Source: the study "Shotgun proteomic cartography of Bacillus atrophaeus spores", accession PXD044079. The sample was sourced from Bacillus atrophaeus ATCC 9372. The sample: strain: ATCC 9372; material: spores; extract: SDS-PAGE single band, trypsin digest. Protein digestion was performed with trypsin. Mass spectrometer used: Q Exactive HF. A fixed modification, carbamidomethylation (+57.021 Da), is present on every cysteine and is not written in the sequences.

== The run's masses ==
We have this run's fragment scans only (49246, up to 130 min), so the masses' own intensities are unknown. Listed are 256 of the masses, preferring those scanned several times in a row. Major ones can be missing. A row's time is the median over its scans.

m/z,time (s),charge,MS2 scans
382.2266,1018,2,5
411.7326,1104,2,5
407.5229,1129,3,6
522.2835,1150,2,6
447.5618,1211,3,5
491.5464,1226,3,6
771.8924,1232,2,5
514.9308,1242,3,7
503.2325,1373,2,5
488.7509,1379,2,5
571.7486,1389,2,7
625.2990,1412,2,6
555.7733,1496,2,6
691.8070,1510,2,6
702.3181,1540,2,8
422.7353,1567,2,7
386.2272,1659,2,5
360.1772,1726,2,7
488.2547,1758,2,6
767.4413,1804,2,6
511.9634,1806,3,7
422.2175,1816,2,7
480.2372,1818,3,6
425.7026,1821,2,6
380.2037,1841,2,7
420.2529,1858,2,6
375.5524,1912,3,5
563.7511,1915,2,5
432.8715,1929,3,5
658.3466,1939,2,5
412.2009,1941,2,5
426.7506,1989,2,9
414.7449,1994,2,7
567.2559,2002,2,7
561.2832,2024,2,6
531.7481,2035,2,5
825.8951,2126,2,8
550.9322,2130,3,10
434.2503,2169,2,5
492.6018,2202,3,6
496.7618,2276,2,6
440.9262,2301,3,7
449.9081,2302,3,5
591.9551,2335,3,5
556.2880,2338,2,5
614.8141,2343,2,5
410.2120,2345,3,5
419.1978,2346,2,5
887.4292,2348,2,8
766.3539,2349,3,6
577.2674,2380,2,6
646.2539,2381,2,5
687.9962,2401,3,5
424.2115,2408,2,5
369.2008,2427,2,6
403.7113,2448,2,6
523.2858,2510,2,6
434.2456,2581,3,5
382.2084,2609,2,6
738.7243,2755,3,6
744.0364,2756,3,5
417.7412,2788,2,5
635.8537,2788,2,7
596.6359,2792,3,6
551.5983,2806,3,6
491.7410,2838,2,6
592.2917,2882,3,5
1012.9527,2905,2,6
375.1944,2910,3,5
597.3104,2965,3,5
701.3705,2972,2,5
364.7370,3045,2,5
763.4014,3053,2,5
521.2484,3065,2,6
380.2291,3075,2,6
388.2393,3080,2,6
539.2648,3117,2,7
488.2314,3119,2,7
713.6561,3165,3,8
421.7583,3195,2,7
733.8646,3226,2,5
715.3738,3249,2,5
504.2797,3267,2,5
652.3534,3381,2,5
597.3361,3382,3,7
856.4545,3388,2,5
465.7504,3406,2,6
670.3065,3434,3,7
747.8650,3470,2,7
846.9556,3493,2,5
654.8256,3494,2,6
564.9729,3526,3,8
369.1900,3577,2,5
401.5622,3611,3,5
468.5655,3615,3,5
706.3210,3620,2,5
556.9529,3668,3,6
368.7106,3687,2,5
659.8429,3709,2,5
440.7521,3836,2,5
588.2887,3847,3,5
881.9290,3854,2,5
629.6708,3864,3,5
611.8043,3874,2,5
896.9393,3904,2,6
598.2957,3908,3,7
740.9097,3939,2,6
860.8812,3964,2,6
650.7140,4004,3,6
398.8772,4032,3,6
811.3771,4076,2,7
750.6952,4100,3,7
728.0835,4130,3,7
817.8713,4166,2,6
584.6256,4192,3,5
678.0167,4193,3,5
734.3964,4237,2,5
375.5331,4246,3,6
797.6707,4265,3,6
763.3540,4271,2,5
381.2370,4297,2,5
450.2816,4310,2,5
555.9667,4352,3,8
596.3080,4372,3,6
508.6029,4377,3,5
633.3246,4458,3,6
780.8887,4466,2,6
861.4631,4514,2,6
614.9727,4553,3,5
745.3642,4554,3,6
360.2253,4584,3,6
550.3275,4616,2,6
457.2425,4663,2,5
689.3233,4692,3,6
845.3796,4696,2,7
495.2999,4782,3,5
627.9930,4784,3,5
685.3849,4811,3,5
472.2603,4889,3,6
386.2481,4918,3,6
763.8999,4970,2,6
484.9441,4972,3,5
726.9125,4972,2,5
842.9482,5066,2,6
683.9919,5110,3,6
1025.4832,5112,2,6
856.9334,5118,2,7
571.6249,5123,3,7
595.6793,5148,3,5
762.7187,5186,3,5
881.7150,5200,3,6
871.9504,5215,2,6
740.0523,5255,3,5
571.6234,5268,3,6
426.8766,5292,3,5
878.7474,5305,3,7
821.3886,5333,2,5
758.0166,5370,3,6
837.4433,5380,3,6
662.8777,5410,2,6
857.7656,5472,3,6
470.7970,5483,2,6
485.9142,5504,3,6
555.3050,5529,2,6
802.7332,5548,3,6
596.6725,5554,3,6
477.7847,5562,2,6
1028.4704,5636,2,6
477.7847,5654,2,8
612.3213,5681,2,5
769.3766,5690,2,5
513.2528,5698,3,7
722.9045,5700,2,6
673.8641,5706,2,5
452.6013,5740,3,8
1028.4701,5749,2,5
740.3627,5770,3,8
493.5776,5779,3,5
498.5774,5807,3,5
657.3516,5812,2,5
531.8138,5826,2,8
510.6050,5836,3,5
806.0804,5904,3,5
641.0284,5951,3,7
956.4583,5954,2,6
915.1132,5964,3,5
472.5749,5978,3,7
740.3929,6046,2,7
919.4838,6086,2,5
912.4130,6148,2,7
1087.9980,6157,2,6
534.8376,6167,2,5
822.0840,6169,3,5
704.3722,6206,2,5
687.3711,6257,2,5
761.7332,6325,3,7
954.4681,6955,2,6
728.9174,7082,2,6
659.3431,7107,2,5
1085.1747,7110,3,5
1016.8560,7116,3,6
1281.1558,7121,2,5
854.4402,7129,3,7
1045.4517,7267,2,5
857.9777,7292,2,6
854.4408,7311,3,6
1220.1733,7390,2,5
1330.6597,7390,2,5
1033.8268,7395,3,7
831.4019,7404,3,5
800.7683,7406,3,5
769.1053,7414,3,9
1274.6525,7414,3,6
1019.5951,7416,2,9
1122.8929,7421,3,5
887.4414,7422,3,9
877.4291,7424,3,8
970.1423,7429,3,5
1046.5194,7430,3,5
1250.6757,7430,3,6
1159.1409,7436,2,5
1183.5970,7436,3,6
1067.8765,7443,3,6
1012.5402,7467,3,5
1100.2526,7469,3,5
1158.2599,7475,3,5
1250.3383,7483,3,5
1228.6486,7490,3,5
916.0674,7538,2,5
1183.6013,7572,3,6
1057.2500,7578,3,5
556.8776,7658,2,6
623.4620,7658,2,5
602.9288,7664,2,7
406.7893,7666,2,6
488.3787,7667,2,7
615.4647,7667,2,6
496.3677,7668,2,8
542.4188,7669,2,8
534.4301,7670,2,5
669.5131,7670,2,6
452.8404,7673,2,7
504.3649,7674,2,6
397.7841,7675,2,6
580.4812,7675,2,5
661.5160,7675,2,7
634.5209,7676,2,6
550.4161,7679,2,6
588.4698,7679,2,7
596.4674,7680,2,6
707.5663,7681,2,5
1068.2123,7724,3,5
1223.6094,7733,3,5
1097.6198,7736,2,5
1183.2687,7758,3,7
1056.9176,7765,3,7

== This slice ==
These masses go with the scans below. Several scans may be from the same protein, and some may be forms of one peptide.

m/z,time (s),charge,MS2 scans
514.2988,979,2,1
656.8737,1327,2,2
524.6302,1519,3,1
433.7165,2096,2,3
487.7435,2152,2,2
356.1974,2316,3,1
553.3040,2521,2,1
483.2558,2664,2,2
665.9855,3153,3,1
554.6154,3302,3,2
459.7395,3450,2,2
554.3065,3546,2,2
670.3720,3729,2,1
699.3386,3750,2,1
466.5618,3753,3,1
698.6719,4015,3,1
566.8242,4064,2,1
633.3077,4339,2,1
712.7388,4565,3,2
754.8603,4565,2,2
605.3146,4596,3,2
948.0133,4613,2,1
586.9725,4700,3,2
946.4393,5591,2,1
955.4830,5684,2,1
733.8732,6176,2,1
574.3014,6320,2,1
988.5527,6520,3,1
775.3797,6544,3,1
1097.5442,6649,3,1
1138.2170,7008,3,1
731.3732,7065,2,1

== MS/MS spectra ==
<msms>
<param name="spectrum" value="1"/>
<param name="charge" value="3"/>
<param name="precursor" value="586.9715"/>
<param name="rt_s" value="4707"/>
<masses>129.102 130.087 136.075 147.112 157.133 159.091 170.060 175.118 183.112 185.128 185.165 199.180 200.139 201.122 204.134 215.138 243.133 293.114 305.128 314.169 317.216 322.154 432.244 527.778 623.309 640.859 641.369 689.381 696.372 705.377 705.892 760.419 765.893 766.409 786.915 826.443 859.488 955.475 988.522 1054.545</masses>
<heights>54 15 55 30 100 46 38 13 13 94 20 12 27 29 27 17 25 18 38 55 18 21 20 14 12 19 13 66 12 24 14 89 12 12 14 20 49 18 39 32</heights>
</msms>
Peak assignments: 147.112: y1, 204.134: y2, 317.216: y3, 689.381: y6, 826.443: y7, 955.475: y8, 1054.545: y9, 527.778: y9++, 640.859: y11++, 705.377: y12++, 786.915: y13++, 129.102: y1-H2O, 130.087: y1-NH3, 696.372: y12-H2O++, 322.154: a2, 136.075: imm. Y, 159.091: imm. W
Call: WYELIVEHKDELGK, 0.99
From: Aldehyde dehydrogenase (BATR1942_20665, A0ABN3ZJD4)
Another precursor seems to contribute: ALEVATGVDLGK, 2+, precursor 586.83. Ions: 185.128: b2, 314.169: b3, 432.244: y4, 760.419: y8, 859.488: y9, 988.522: y10

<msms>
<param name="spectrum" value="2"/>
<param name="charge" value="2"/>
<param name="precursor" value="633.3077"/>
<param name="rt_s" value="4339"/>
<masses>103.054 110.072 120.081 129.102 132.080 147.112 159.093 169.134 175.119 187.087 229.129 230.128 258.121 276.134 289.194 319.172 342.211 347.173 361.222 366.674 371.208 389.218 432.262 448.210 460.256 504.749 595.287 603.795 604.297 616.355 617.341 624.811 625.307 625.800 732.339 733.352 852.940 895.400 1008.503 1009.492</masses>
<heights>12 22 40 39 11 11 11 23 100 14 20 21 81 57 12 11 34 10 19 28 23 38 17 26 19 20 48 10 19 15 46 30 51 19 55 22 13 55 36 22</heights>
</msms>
Peak assignments: 175.119: y1, 319.172: y3, 448.210: y4, 595.287: y5, 732.339: y6, 366.674: y6++, 895.400: y7, 1008.503: y8, 504.749: y8++, 258.121: b2, 371.208: b3, 230.128: a2, 110.072: imm. H, 120.081: imm. F, 159.093: imm. W
Call: AWLYHFESGR, 0.99
From: Acylaminoacyl-peptidase (BATR1942_13940, A0ABM5M0R1)

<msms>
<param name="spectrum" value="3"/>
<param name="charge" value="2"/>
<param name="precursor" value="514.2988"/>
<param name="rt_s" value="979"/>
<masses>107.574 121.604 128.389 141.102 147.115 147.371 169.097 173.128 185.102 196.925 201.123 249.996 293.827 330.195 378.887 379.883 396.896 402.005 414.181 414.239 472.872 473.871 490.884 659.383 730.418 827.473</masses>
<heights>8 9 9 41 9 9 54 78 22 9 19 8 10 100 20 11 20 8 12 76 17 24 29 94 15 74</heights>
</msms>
Peak assignments: 659.383: y6, 330.195: y6++, 730.418: y7, 827.473: y8, 414.239: y8++, 201.123: b2, 173.128: a2, 141.102: internal PA-CO, 169.097: internal PA
Call: TVPAPTTGKR, 0.90
From: Aldehyde dehydrogenase (BATR1942_20665, A0ABN3ZJD4)

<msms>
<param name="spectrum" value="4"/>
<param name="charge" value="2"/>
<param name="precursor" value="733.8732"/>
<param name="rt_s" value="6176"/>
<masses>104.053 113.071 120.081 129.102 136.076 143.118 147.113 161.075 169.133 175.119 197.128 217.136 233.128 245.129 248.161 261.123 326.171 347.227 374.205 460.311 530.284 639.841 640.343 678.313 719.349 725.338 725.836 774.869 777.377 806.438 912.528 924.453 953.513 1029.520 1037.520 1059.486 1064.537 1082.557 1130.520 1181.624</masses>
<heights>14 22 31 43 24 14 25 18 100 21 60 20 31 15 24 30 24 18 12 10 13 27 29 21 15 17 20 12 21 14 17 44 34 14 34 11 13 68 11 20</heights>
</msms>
Peak assignments: 147.113: y1, 248.161: y2, 347.227: y3, 460.311: y4, 806.438: y7, 953.513: y8, 1082.557: y9, 1181.624: y10, 639.841: y11++, 129.102: y1-H2O, 1064.537: y9-H2O, 161.075: a2, 326.171: internal PVE, 104.053: imm. M, 120.081: imm. F, 640.343: y11++ isotope
Call: GMPVEFNTMIVTK, 0.99
From: YtmB (BATR1942_13070, A0ABM5M068)

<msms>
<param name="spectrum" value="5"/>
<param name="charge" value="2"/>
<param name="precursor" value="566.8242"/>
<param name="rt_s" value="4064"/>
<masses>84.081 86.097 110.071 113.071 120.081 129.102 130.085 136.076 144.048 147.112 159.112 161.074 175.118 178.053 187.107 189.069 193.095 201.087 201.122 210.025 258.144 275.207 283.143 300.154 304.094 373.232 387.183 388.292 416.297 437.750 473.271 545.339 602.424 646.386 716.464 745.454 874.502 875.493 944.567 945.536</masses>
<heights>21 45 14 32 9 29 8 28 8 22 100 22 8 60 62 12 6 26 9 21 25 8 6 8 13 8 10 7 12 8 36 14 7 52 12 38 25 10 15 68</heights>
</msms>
Peak assignments: 147.112: y1, 275.207: y2, 388.292: y3, 602.424: y5, 716.464: y6, 944.567: y8, 189.069: b2, 304.094: b3, 129.102: y1-H2O, 130.085: y1-NH3, 161.074: a2, 84.081: imm. K-NH3, 86.097: imm. L/I
Call: GMDLNTIIKK, 0.99
From: Endolytic murein transglycosylase (mltG, A0ABM5LZ57)

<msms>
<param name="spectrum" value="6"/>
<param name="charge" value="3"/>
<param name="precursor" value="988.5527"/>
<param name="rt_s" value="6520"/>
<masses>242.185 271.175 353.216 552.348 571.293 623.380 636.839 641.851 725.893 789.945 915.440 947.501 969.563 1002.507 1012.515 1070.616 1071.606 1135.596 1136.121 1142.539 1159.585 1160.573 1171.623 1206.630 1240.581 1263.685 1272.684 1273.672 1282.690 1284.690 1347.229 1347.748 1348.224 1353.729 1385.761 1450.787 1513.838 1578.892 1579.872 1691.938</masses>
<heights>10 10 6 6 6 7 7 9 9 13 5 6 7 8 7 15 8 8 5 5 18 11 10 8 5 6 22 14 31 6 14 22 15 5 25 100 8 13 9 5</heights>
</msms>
Peak assignments: 969.563: y9, 1070.616: y10, 1282.690: y12, 641.851: y12++, 1353.729: y13, 1450.787: y14, 725.893: y14++, 1578.892: y15, 789.945: y15++, 1691.938: y16, 1135.596: y21++, 1206.630: y23++, 1347.229: y26++, 271.175: b3, 552.348: b6, 623.380: b7, 1012.515: b11, 1159.585: b12, 1272.684: b13, 636.839: b13++, 1385.761: b14, 1513.838: b15, 947.501: b19++, 1142.539: b12-NH3, 571.293: b12-H2O++, 242.185: internal IK, 353.216: internal APAL
Call: KAAPALAAGCTFIIKPAPDTPLSALELAR, 0.90
From: Aldehyde dehydrogenase (BATR1942_20665, A0ABN3ZJD4)

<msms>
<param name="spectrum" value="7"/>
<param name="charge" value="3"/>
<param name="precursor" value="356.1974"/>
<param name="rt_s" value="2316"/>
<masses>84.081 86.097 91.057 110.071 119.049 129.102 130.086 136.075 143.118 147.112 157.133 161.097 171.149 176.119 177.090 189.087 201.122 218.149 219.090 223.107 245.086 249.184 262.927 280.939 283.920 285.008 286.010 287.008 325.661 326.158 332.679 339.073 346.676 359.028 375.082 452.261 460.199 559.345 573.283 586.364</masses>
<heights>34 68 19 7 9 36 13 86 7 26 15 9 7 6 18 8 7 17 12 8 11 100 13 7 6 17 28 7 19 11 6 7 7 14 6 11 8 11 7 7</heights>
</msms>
Peak assignments: 147.112: y1, 218.149: y2, 559.345: y5, 452.261: y8++, 129.102: y1-H2O, 130.086: y1-NH3, 201.122: y2-NH3, 223.107: a2, 84.081: imm. K-NH3, 86.097: imm. L/I, 136.075: imm. Y
Call: YSEKDIIAK, 0.99
From: Endolytic murein transglycosylase (mltG, A0ABM5LZ57)

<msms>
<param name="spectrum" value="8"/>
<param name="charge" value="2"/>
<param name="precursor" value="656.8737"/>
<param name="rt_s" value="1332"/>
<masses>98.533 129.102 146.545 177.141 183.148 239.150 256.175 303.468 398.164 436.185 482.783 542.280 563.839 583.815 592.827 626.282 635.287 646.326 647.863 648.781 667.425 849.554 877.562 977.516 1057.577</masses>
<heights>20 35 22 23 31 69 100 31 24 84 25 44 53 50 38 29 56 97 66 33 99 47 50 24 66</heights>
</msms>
Peak assignments: 436.185: y3, 646.326: y5, 1057.577: y9, 256.175: b2, 667.425: b6, 877.562: b8, 583.815: b10++, 129.102: y1-H2O, 239.150: b2-NH3, 647.863: precursor-H2O++
Call: VRPSVKPICEK, 0.90
From: Large ribosomal subunit protein bL36 (rpmJ, A0ABM5M3Q4)

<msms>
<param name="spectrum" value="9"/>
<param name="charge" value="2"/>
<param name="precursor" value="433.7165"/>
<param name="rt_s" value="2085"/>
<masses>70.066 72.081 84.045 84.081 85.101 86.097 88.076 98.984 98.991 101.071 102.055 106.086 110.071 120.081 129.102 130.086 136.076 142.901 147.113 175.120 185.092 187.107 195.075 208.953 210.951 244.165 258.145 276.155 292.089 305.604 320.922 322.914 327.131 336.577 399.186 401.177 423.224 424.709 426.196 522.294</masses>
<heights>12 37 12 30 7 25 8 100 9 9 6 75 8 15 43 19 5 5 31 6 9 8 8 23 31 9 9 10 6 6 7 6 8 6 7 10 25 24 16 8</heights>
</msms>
Peak assignments: -
Call: unassigned

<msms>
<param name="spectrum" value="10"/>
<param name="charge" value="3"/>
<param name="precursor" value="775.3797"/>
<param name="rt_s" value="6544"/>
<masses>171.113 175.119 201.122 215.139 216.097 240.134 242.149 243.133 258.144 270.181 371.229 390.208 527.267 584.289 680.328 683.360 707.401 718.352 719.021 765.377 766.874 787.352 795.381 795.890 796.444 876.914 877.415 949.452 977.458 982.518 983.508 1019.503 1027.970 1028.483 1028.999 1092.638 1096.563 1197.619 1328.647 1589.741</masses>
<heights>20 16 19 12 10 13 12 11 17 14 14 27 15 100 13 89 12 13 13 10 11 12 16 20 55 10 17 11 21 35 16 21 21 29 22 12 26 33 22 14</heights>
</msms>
Peak assignments: 175.119: y1, 390.208: y3, 527.267: y4, 584.289: y5, 683.360: y6, 796.444: y7, 982.518: y8, 1096.563: y9, 1197.619: y10, 1328.647: y11, 766.874: y13++, 1589.741: y14, 795.381: y14++, 876.914: y15++, 977.458: y18++, 1027.970: y19++, 171.113: b2, 270.181: b3, 371.229: b4, 201.122: internal VT, 216.097: internal TN, 240.134: internal GVT-H2O, 258.144: internal GVT, 795.890: y14++ isotope, 877.415: y15++ isotope
Call: LGVTGGSYGGFMTNWIVGHTNR, 0.99
From: Acylaminoacyl-peptidase (BATR1942_13940, A0ABM5M0R1)

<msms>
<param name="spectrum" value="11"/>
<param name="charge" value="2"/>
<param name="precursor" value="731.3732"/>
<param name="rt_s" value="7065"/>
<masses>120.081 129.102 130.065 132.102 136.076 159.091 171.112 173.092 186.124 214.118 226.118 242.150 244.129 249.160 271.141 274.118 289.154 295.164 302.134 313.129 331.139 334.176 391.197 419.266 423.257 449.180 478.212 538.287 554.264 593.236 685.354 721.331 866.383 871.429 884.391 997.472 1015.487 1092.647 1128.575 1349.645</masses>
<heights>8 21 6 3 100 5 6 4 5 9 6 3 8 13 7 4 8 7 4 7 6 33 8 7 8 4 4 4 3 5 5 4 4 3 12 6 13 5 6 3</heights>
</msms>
Peak assignments: 132.102: y1, 295.164: y2, 423.257: y3, 538.287: y4, 685.354: y5, 871.429: y6, 1015.487: y8, 1128.575: y9, 171.112: b2, 334.176: b3, 997.472: y8-H2O, 244.129: internal DK, 274.118: internal SW, 313.129: internal GSW-H2O, 331.139: internal GSW, 391.197: internal FDK, 449.180: internal WFD, 554.264: internal FDKY, 120.081: imm. F, 136.076: imm. Y, 159.091: imm. W
Call: LGYIGSWFDKYL, 0.99
From: Acylaminoacyl-peptidase (BATR1942_13940, A0ABM5M0R1)

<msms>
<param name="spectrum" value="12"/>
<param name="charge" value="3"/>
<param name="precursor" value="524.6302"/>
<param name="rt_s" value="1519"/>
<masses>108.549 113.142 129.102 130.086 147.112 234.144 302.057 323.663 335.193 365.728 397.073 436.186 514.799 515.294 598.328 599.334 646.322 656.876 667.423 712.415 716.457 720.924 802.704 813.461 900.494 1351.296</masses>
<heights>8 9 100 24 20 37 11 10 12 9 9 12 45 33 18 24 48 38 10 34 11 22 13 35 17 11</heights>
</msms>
Peak assignments: 147.112: y1, 436.186: y3, 646.322: y5, 323.663: y5++, 656.876: y11++, 720.924: y12++, 129.102: y1-H2O, 130.086: y1-NH3, 598.328: y10-H2O++, 712.415: y12-NH3++
Call: MKVRPSVKPICEK, 0.90
From: Large ribosomal subunit protein bL36 (rpmJ, A0ABM5M3Q4)

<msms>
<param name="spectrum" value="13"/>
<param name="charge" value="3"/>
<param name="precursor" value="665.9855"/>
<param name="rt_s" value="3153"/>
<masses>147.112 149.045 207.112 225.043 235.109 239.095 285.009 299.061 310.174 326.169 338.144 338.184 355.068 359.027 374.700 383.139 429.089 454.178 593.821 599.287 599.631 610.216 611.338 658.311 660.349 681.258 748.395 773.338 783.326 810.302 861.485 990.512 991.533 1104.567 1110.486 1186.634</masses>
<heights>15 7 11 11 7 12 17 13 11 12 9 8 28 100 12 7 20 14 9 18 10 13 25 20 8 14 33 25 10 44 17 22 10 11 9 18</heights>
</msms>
Peak assignments: 147.112: y1, 310.174: y2, 611.338: y5, 748.395: y6, 374.700: y6++, 861.485: y7, 990.512: y8, 1186.634: y10, 593.821: y10++, 599.287: y15+++, 338.144: b3, 681.258: b6, 810.302: b7, 454.178: b8++, 326.169: internal EPV
Call: AEHDNNEPVEIHSLTYK, 0.99
From: Acylaminoacyl-peptidase (BATR1942_13940, A0ABM5M0R1)

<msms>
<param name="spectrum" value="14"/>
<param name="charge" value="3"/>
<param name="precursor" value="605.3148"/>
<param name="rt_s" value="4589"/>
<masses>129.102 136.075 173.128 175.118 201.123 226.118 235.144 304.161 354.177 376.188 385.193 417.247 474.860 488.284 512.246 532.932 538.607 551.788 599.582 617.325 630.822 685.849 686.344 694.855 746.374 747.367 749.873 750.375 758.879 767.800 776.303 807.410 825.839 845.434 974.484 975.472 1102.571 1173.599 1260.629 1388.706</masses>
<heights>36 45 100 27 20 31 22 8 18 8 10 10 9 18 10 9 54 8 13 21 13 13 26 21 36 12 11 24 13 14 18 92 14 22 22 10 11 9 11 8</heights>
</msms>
Peak assignments: 175.118: y1, 304.161: y2, 417.247: y3, 488.284: y4, 617.325: y5, 746.374: y6, 845.434: y7, 974.484: y8, 1102.571: y9, 551.788: y9++, 1173.599: y10, 1260.629: y11, 630.822: y11++, 1388.706: y12, 694.855: y12++, 758.879: y13++, 807.410: y14++, 538.607: y14+++, 201.123: b2, 685.849: y12-H2O++, 686.344: y12-NH3++, 749.873: y13-H2O++, 750.375: y13-NH3++, 747.367: b14-NH3++, 173.128: a2, 226.118: internal PQ, 354.177: internal PQQ, 512.246: internal PQQSA
Call: SIPQQSAKEVEEAIER, 0.99
From: Aldehyde dehydrogenase (BATR1942_20665, A0ABN3ZJD4)

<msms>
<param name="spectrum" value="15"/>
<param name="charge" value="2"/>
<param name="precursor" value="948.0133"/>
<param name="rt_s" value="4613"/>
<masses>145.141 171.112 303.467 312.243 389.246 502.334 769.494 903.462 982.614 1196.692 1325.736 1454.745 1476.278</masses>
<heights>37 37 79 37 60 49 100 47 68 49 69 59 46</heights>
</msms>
Peak assignments: 389.246: y3, 502.334: y4, 769.494: y7, 982.614: y9, 1196.692: y11, 1325.736: y12, 171.112: internal GL
Call: VGNGLEEDVNVGPIINKK, 0.90
From: Aldehyde dehydrogenase (BATR1942_20665, A0ABN3ZJD4)

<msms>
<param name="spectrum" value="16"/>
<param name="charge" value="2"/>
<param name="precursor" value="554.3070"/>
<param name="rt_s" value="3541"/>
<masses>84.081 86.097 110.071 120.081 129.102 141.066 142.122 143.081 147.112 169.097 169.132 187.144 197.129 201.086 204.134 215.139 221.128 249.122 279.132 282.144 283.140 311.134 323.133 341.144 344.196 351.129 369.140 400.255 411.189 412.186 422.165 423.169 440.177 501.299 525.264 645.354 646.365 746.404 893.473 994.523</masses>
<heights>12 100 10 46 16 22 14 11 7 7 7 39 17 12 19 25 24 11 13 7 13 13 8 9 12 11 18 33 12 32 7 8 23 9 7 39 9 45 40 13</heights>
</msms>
Peak assignments: 147.112: y1, 204.134: y2, 400.255: y4, 501.299: y5, 645.354: y7, 746.404: y8, 893.473: y9, 994.523: y10, 215.139: b2, 129.102: y1-H2O, 197.129: b2-H2O, 344.196: b3-H2O, 187.144: a2, 221.128: internal TF-CO, 249.122: internal TF, 84.081: imm. K-NH3, 86.097: imm. L/I, 120.081: imm. F
Call: ITFTGSTPVGK, 0.99
From: Aldehyde dehydrogenase (BATR1942_20665, A0ABN3ZJD4)

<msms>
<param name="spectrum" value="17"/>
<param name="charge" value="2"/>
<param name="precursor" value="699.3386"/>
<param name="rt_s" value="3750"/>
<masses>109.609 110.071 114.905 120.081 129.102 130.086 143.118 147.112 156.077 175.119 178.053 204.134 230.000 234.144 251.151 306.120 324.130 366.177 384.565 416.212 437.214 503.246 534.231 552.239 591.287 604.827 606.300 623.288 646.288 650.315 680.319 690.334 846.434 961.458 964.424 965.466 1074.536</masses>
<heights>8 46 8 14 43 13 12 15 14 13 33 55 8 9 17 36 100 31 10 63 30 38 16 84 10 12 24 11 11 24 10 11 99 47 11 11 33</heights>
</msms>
Peak assignments: 147.112: y1, 204.134: y2, 416.212: y4, 503.246: y5, 650.315: y6, 846.434: y8, 961.458: y9, 1074.536: y10, 606.300: y11++, 324.130: b3, 437.214: b4, 552.239: b5, 129.102: y1-H2O, 130.086: y1-NH3, 306.120: b3-H2O, 534.231: b5-H2O, 690.334: precursor-H2O++, 251.151: internal HL, 366.177: internal DHL, 110.071: imm. H, 120.081: imm. F
Call: ADHLDPVFSPDGK, 0.99
From: Acylaminoacyl-peptidase (BATR1942_13940, A0ABM5M0R1)

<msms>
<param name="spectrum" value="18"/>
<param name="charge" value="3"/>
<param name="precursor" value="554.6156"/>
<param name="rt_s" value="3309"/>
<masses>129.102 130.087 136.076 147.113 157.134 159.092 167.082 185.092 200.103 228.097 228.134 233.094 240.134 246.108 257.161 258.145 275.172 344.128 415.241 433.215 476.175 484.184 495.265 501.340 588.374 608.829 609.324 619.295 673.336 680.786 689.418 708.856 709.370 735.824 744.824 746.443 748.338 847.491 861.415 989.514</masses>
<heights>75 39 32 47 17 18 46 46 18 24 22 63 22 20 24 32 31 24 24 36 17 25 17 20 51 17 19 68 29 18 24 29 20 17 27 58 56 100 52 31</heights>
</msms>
Peak assignments: 433.215: y4, 619.295: y5, 748.338: y6, 861.415: y7, 989.514: y8, 495.265: y8++, 608.829: y10++, 673.336: y11++, 708.856: y12++, 246.108: b3, 228.097: b3-H2O, 159.092: imm. W
Call: SGTAEVQKLEWSNGR, 0.99
From: YtmB (BATR1942_13070, A0ABM5M068)
Another precursor seems to contribute: EMTGTSLIQK, 2+, precursor 554.29. Ions: 147.113: y1, 275.172: y2, 501.340: y4, 588.374: y5, 689.418: y6, 746.443: y7, 847.491: y8

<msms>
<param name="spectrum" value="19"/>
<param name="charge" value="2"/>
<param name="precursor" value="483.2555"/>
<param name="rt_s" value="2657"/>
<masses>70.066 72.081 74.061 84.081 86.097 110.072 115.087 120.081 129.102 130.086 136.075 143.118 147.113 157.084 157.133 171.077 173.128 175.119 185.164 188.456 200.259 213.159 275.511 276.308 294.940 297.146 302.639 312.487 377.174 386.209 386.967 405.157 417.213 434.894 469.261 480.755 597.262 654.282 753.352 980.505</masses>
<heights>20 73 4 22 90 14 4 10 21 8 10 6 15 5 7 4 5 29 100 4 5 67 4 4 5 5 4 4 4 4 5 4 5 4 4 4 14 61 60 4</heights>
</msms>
Peak assignments: 175.119: y1, 597.262: y5, 654.282: y6, 753.352: y7, 213.159: b2, 185.164: a2, 72.081: imm. V, 86.097: imm. L/I, 136.075: imm. Y
Call: VLVGGSYDR, 0.99
From: Aldehyde dehydrogenase (BATR1942_20665, A0ABN3ZJD4)

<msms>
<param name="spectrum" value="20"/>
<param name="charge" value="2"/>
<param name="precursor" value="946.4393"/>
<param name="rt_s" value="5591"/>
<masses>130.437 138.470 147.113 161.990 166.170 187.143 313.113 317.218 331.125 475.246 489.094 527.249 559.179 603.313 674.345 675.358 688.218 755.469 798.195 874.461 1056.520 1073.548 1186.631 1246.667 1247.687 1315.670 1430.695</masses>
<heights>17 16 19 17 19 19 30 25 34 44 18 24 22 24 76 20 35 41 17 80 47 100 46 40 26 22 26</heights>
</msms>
Peak assignments: 147.113: y1, 475.246: y4, 603.313: y5, 674.345: y6, 874.461: y8, 1073.548: y10, 1186.631: y11, 1315.670: y12, 1430.695: y13, 331.125: b3, 1056.520: y10-NH3, 313.113: b3-H2O, 559.179: b5-H2O, 688.218: b6-H2O
Call: ENSMDEIQASIAQAQEK, 0.99
From: DinB family protein (BATR1942_08440, A0ABN3Z988)

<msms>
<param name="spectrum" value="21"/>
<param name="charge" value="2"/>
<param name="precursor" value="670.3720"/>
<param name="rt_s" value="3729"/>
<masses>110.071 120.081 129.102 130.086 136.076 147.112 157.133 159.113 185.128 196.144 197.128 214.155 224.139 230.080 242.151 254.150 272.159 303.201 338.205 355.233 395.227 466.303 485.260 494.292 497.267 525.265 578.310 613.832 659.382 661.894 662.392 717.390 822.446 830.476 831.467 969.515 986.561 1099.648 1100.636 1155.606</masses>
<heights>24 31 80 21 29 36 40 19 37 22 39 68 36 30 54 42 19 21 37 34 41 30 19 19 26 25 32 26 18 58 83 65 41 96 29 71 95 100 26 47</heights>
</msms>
Peak assignments: 147.112: y1, 659.382: y5, 822.446: y6, 969.515: y7, 485.260: y7++, 1155.606: y9, 578.310: y9++, 613.832: y10++, 185.128: b2, 272.159: b3, 129.102: y1-H2O, 130.086: y1-NH3, 254.150: b3-H2O, 157.133: a2, 120.081: imm. F, 136.076: imm. Y
Call: IASVFYNRLEK, 0.99
From: Endolytic murein transglycosylase (mltG, A0ABM5LZ57)
Another precursor seems to contribute: QLLGVINAADAKK, 2+, precursor 670.90. Ions: 242.151: b2, 355.233: b3, 717.390: y7, 830.476: y8, 986.561: y10, 1099.648: y11

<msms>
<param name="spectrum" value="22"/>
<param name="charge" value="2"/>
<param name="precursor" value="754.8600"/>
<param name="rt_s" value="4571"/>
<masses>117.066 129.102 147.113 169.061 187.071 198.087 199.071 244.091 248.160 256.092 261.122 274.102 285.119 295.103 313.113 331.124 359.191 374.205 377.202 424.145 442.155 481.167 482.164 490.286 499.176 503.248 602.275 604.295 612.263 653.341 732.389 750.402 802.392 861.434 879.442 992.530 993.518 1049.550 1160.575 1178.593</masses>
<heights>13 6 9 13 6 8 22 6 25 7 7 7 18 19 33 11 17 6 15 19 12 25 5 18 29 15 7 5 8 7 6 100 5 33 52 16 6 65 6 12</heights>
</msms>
Peak assignments: 147.113: y1, 248.160: y2, 377.202: y3, 490.286: y4, 750.402: y6, 879.442: y7, 992.530: y8, 1049.550: y9, 1178.593: y10, 187.071: b2, 244.091: b3, 331.124: b4, 129.102: y1-H2O, 359.191: y3-H2O, 732.389: y6-H2O, 861.434: y7-H2O, 1160.575: y10-H2O, 169.061: b2-H2O, 313.113: b4-H2O, 442.155: b5-H2O, 499.176: b6-H2O, 612.263: b7-H2O, 256.092: internal GSE-H2O, 261.122: internal PY, 274.102: internal GSE, 374.205: internal PYL, 503.248: internal IEPY, 604.295: internal PYLET
Call: EGGSEGIEPYLETK, 0.99
From: Aldehyde dehydrogenase (BATR1942_20665, A0ABN3ZJD4)

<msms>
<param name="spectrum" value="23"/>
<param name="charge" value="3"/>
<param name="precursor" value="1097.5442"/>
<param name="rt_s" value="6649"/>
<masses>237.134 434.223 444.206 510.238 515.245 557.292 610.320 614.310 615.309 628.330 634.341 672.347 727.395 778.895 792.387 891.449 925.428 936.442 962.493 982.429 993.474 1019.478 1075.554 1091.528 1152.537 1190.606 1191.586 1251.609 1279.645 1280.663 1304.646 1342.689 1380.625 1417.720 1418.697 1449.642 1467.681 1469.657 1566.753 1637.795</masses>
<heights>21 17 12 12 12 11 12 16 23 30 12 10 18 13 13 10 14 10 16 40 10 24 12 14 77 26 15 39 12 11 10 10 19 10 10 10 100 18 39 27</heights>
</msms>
Peak assignments: 792.387: y7, 891.449: y8, 962.493: y9, 1190.606: y11, 1417.720: y13, 237.134: b2, 1019.478: b10, 510.238: b10++, 615.309: b12++, 1342.689: b13, 778.895: b15++, 936.442: b18++, 993.474: b19++, 1304.646: b25-H2O++
Call: HVSMELGGHAPLIVDEDANLDLAVEQAMVSK as its M+2 isotope, 0.80 or HVSMELGGHAPLIVDEDAN[+0.9840]LDLAVEQAMVSK as its M+1 isotope, 0.10
Deamidation and a 13C precursor both add about 1 Da.
From: Aldehyde dehydrogenase (BATR1942_20665, A0ABN3ZJD4)

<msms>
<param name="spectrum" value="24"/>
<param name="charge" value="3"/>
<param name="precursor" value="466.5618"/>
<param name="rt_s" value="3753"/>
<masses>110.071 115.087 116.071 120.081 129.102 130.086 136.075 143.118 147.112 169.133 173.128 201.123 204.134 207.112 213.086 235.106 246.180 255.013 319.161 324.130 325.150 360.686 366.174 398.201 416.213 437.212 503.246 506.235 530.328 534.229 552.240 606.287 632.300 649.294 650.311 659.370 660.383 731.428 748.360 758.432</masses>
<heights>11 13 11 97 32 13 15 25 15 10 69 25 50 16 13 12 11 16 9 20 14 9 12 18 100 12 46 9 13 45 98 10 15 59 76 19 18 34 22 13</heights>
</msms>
Same neutral mass as scan 17, at another charge and at about the same time. Shared peaks include scan 17's b3, b4, b5, y1, y2, y4, y5 and y6.
Peak assignments: 147.112: y1, 204.134: y2, 319.161: y3, 416.213: y4, 503.246: y5, 650.311: y6, 324.130: b3, 437.212: b4, 552.240: b5, 649.294: b6, 325.150: b6++, 748.360: b7, 129.102: y1-H2O, 130.086: y1-NH3, 398.201: y4-H2O, 632.300: y6-H2O, 534.229: b5-H2O, 207.112: internal FS-CO, 213.086: internal DP, 235.106: internal FS, 366.174: internal DHL, 110.071: imm. H, 120.081: imm. F
Call: ADHLDPVFSPDGK, 0.99
From: Acylaminoacyl-peptidase (BATR1942_13940, A0ABM5M0R1)

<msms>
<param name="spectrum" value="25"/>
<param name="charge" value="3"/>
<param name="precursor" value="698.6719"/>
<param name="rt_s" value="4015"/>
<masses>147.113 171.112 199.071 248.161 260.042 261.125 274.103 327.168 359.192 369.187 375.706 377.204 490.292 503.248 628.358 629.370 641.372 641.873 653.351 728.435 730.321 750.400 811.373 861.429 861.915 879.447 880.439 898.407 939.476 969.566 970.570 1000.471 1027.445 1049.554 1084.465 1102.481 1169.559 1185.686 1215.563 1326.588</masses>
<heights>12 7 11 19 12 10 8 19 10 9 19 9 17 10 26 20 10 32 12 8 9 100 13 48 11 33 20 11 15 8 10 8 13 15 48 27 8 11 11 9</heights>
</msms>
Relative to scan 22, this peptide measures about 585.29 Da heavier. Recurring here: scan 22's y1, y2, y3, y4, y6, y7 and y9.
Peak assignments: 147.113: y1, 248.161: y2, 377.204: y3, 490.292: y4, 653.351: y5, 750.400: y6, 375.706: y6++, 879.447: y7, 1049.554: y9, 861.429: y16++, 939.476: y18++, 274.103: b3, 1102.481: b12, 1215.563: b13, 359.192: y3-H2O, 199.071: b2-H2O, 811.373: b9-H2O, 898.407: b10-H2O, 1027.445: b11-H2O, 1084.465: b12-H2O, 1326.588: b14-H2O, 171.112: internal GI, 261.125: internal PY, 503.248: internal IEPY
Call: ESGVGREGGSEGIEPYLETK, 0.99
From: Aldehyde dehydrogenase (BATR1942_20665, A0ABN3ZJD4)

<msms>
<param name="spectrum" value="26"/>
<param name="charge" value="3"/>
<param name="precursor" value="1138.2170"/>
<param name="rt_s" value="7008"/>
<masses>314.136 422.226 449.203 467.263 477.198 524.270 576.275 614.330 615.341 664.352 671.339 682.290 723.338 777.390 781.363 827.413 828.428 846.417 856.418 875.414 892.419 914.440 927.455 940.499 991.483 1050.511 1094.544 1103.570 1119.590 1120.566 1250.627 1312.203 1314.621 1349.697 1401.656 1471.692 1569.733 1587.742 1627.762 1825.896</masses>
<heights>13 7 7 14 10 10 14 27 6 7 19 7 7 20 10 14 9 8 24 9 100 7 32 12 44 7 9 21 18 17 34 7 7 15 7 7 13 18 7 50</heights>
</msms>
Peak assignments: 422.226: y4, 664.352: y6, 827.413: y7, 940.499: y8, 1103.570: y9, 1250.627: y10, 1349.697: y11, 1627.762: y13, 1825.896: y15, 1094.544: b10, 576.275: b11++, 1314.621: b12, 1401.656: b13, 1587.742: b15, 856.418: y14-NH3++, 1569.733: b15-H2O, 314.136: internal PTD, 477.198: internal PTDY, 723.338: internal PTDYVF
Call: GNLTAMIHQQGYSSVPTDYVFYLYEISSTK, 0.90
From: DinB family protein (BATR1942_08440, A0ABN3Z988)

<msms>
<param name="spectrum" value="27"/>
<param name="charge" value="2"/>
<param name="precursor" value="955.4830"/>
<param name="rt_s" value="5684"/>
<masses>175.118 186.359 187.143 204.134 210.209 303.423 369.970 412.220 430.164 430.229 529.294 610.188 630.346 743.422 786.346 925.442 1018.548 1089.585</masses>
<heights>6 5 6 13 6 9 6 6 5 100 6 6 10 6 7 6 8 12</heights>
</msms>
Peak assignments: 204.134: y2, 430.229: y4, 529.294: y5, 630.346: y6, 743.422: y7, 1018.548: y9, 1089.585: y10, 412.220: y4-H2O, 187.143: a2
Call: LTNGGTNYAFQITVPEGK, 0.90
From: Endolytic murein transglycosylase (mltG, A0ABM5LZ57)

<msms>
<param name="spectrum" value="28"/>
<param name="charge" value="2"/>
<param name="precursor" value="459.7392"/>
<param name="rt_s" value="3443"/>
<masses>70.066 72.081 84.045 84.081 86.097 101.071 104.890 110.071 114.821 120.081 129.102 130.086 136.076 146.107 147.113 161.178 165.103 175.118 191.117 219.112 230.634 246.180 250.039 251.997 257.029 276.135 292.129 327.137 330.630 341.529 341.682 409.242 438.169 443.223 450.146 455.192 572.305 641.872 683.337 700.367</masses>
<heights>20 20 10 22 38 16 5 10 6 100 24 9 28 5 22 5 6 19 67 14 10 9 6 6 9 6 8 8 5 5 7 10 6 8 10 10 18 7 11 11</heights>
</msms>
Peak assignments: 147.113: y1, 246.180: y2, 409.242: y3, 572.305: y4, 700.367: y5, 219.112: b2, 129.102: y1-H2O, 130.086: y1-NH3, 683.337: y5-NH3, 191.117: a2, 276.135: internal FQ, 292.129: internal QY, 455.192: internal QYY, 72.081: imm. V, 84.045: imm. Q-NH3, 84.081: imm. K-NH3, 101.071: imm. Q, 120.081: imm. F, 136.076: imm. Y
Call: AFQYYVK, 0.99
From: Endolytic murein transglycosylase (mltG, A0ABM5LZ57)

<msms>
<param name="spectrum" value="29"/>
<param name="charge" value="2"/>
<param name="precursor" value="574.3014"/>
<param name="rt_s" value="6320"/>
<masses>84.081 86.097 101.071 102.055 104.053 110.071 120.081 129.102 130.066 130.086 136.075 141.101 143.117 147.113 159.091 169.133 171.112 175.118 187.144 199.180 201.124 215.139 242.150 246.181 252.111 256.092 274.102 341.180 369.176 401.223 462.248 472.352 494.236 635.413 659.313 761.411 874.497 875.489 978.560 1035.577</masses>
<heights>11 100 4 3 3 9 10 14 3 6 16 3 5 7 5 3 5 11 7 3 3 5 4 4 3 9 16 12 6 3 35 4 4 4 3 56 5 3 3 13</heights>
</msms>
Peak assignments: 175.118: y1, 462.248: y4, 761.411: y6, 874.497: y7, 274.102: b3, 256.092: b3-H2O, 369.176: b4-H2O, 143.117: internal LG-CO, 171.112: internal LG, 187.144: internal TI-CO, 215.139: internal TI, 401.223: internal LGVM, 86.097: imm. L/I, 104.053: imm. M, 159.091: imm. W
Call: GDTIWLGVMR, 0.90
From: DinB family protein (BATR1942_08440, A0ABN3Z988)

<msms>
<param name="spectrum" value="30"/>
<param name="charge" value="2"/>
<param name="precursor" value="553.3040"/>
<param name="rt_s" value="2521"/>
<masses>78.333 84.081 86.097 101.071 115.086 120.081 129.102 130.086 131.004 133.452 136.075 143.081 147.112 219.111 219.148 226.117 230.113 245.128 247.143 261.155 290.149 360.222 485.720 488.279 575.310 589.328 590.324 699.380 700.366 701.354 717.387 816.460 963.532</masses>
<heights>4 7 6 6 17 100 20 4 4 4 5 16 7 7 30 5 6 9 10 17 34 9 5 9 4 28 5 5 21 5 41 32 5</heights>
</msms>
Peak assignments: 147.112: y1, 261.155: y2, 360.222: y3, 488.279: y4, 589.328: y5, 717.387: y6, 816.460: y7, 963.532: y8, 143.081: b2, 290.149: b3, 129.102: y1-H2O, 130.086: y1-NH3, 699.380: y6-H2O, 700.366: y6-NH3, 115.086: a2, 219.111: internal AF, 219.148: internal FV-CO, 230.113: internal QT, 247.143: internal FV, 84.081: imm. K-NH3, 101.071: imm. Q, 120.081: imm. F
Call: AAFVQTQVNK, 0.99
From: Acylaminoacyl-peptidase (BATR1942_13940, A0ABM5M0R1)

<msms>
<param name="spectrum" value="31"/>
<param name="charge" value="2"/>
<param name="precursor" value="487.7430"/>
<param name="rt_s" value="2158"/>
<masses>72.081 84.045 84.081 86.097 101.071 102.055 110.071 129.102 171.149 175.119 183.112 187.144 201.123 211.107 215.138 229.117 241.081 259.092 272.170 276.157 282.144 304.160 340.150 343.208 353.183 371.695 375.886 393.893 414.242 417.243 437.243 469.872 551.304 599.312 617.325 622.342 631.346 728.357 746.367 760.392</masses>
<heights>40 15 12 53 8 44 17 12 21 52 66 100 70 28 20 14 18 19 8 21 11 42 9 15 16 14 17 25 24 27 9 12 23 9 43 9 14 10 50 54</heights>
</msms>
Relative to scan 14, this peptide measures about 839.45 Da lighter. Shared peaks include that scan's y1, y2, y3, y5 and y6.
Peak assignments: 175.119: y1, 304.160: y2, 417.243: y3, 617.325: y5, 746.367: y6, 229.117: b2, 599.312: y5-H2O, 728.357: y6-H2O, 211.107: b2-H2O, 340.150: b3-H2O, 102.055: a1, 201.123: a2, 241.081: internal EE-H2O, 259.092: internal EE, 72.081: imm. V, 84.045: imm. E-H2O, 86.097: imm. L/I
Call: EVEEAIER, 0.99
From: Aldehyde dehydrogenase (BATR1942_20665, A0ABN3ZJD4)

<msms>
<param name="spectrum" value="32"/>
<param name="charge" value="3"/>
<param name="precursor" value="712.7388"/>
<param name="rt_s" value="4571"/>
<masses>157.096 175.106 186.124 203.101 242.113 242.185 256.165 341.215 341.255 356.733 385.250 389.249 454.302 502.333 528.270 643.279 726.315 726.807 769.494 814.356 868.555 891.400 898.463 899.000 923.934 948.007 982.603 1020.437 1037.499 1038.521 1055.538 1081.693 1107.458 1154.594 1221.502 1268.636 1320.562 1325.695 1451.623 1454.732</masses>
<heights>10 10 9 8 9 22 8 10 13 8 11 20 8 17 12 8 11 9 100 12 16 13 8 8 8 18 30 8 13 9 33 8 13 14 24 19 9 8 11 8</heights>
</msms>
Relative to scan 15, this peptide measures about 241.18 Da heavier. Recurring here: scan 15's y3, y4, y7 and y9.
Peak assignments: 389.249: y3, 502.333: y4, 356.733: y6++, 769.494: y7, 385.250: y7++, 868.555: y8, 982.603: y9, 1081.693: y10, 948.007: y18++, 242.185: b2, 341.255: b3, 1055.538: b10, 528.270: b10++, 1154.594: b11, 1268.636: b12, 1038.521: b10-NH3, 157.096: internal VG, 341.215: internal IIN
Call: LKVGNGLEEDVNVGPIINKK, 0.90
From: Aldehyde dehydrogenase (BATR1942_20665, A0ABN3ZJD4)

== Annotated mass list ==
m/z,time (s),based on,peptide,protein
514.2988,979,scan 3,TVPAPTTGKR,Aldehyde dehydrogenase (A0ABN3ZJD4)
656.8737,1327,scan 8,VRPSVKPICEK,rpmJ
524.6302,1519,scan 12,MKVRPSVKPICEK,rpmJ
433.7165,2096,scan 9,unknown,-
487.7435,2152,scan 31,EVEEAIER,Aldehyde dehydrogenase (A0ABN3ZJD4)
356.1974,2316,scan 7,YSEKDIIAK,mltG
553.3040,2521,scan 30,AAFVQTQVNK,Acylaminoacyl-peptidase (A0ABM5M0R1)
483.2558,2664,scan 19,VLVGGSYDR,Aldehyde dehydrogenase (A0ABN3ZJD4)
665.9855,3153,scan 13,AEHDNNEPVEIHSLTYK,Acylaminoacyl-peptidase (A0ABM5M0R1)
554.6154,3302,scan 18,SGTAEVQKLEWSNGR,YtmB (A0ABM5M068)
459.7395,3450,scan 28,AFQYYVK,mltG
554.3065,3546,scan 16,ITFTGSTPVGK,Aldehyde dehydrogenase (A0ABN3ZJD4)
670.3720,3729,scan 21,IASVFYNRLEK,mltG
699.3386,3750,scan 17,ADHLDPVFSPDGK,Acylaminoacyl-peptidase (A0ABM5M0R1)
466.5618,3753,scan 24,ADHLDPVFSPDGK,Acylaminoacyl-peptidase (A0ABM5M0R1)
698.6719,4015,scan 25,ESGVGREGGSEGIEPYLETK,Aldehyde dehydrogenase (A0ABN3ZJD4)
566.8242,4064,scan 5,GMDLNTIIKK,mltG
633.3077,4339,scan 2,AWLYHFESGR,Acylaminoacyl-peptidase (A0ABM5M0R1)
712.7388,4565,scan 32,LKVGNGLEEDVNVGPIINKK,Aldehyde dehydrogenase (A0ABN3ZJD4)
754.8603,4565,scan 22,EGGSEGIEPYLETK,Aldehyde dehydrogenase (A0ABN3ZJD4)
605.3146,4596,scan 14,SIPQQSAKEVEEAIER,Aldehyde dehydrogenase (A0ABN3ZJD4)
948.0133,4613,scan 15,VGNGLEEDVNVGPIINKK,Aldehyde dehydrogenase (A0ABN3ZJD4)
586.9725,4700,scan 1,WYELIVEHKDELGK,Aldehyde dehydrogenase (A0ABN3ZJD4)
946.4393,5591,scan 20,ENSMDEIQASIAQAQEK,DinB family protein (A0ABN3Z988)
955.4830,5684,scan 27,LTNGGTNYAFQITVPEGK,mltG
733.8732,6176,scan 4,GMPVEFNTMIVTK,YtmB (A0ABM5M068)
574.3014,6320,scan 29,GDTIWLGVMR,DinB family protein (A0ABN3Z988)
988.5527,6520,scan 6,KAAPALAAGCTFIIKPAPDTPLSALELAR,Aldehyde dehydrogenase (A0ABN3ZJD4)
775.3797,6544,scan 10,LGVTGGSYGGFMTNWIVGHTNR,Acylaminoacyl-peptidase (A0ABM5M0R1)
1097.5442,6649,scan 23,HVSMELGGHAPLIVDEDANLDLAVEQAMVSK as its M+2 isotope (uncertain),Aldehyde dehydrogenase (A0ABN3ZJD4)
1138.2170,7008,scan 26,GNLTAMIHQQGYSSVPTDYVFYLYEISSTK,DinB family protein (A0ABN3Z988)
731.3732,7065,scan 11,LGYIGSWFDKYL,Acylaminoacyl-peptidase (A0ABM5M0R1)

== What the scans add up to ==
- Scans 1, 3, 6, 14, 15, 16, 19, 22, 23, 25, 31 and 32: 12 peptides of Aldehyde dehydrogenase (BATR1942_20665, A0ABN3ZJD4). These scans cover residues 18-33, 56-69, 107-116, 143-171, 206-216, 228-258, 293-312, 331-339 and 437-456 of its 462 residues.
- Scans 2, 10, 11, 13, 17, 24 and 30: 6 peptides of Acylaminoacyl-peptidase (BATR1942_13940, A0ABM5M0R1). These scans cover residues 28-37, 141-157, 189-201, 270-279, 513-534 and 647-658 of its 658 residues.
- Scans 4 and 18: 2 peptides of YtmB (BATR1942_13070, A0ABM5M068). These scans cover residues 2-14 and 52-66 of its 80 residues.
- Scans 5, 7, 21, 27 and 28: 5 peptides of Endolytic murein transglycosylase (mltG, A0ABM5LZ57). These scans cover residues 85-91, 108-135, 150-158 and 259-269 of its 367 residues.
- Scans 8 and 12: 2 peptides of Large ribosomal subunit protein bL36 (rpmJ, A0ABM5M3Q4). These scans cover residues 1-13 of its 37 residues.
- Scans 20, 26 and 29: 3 peptides of DinB family protein (BATR1942_08440, A0ABN3Z988). These scans cover residues 90-116 and 180-209 of its 209 residues.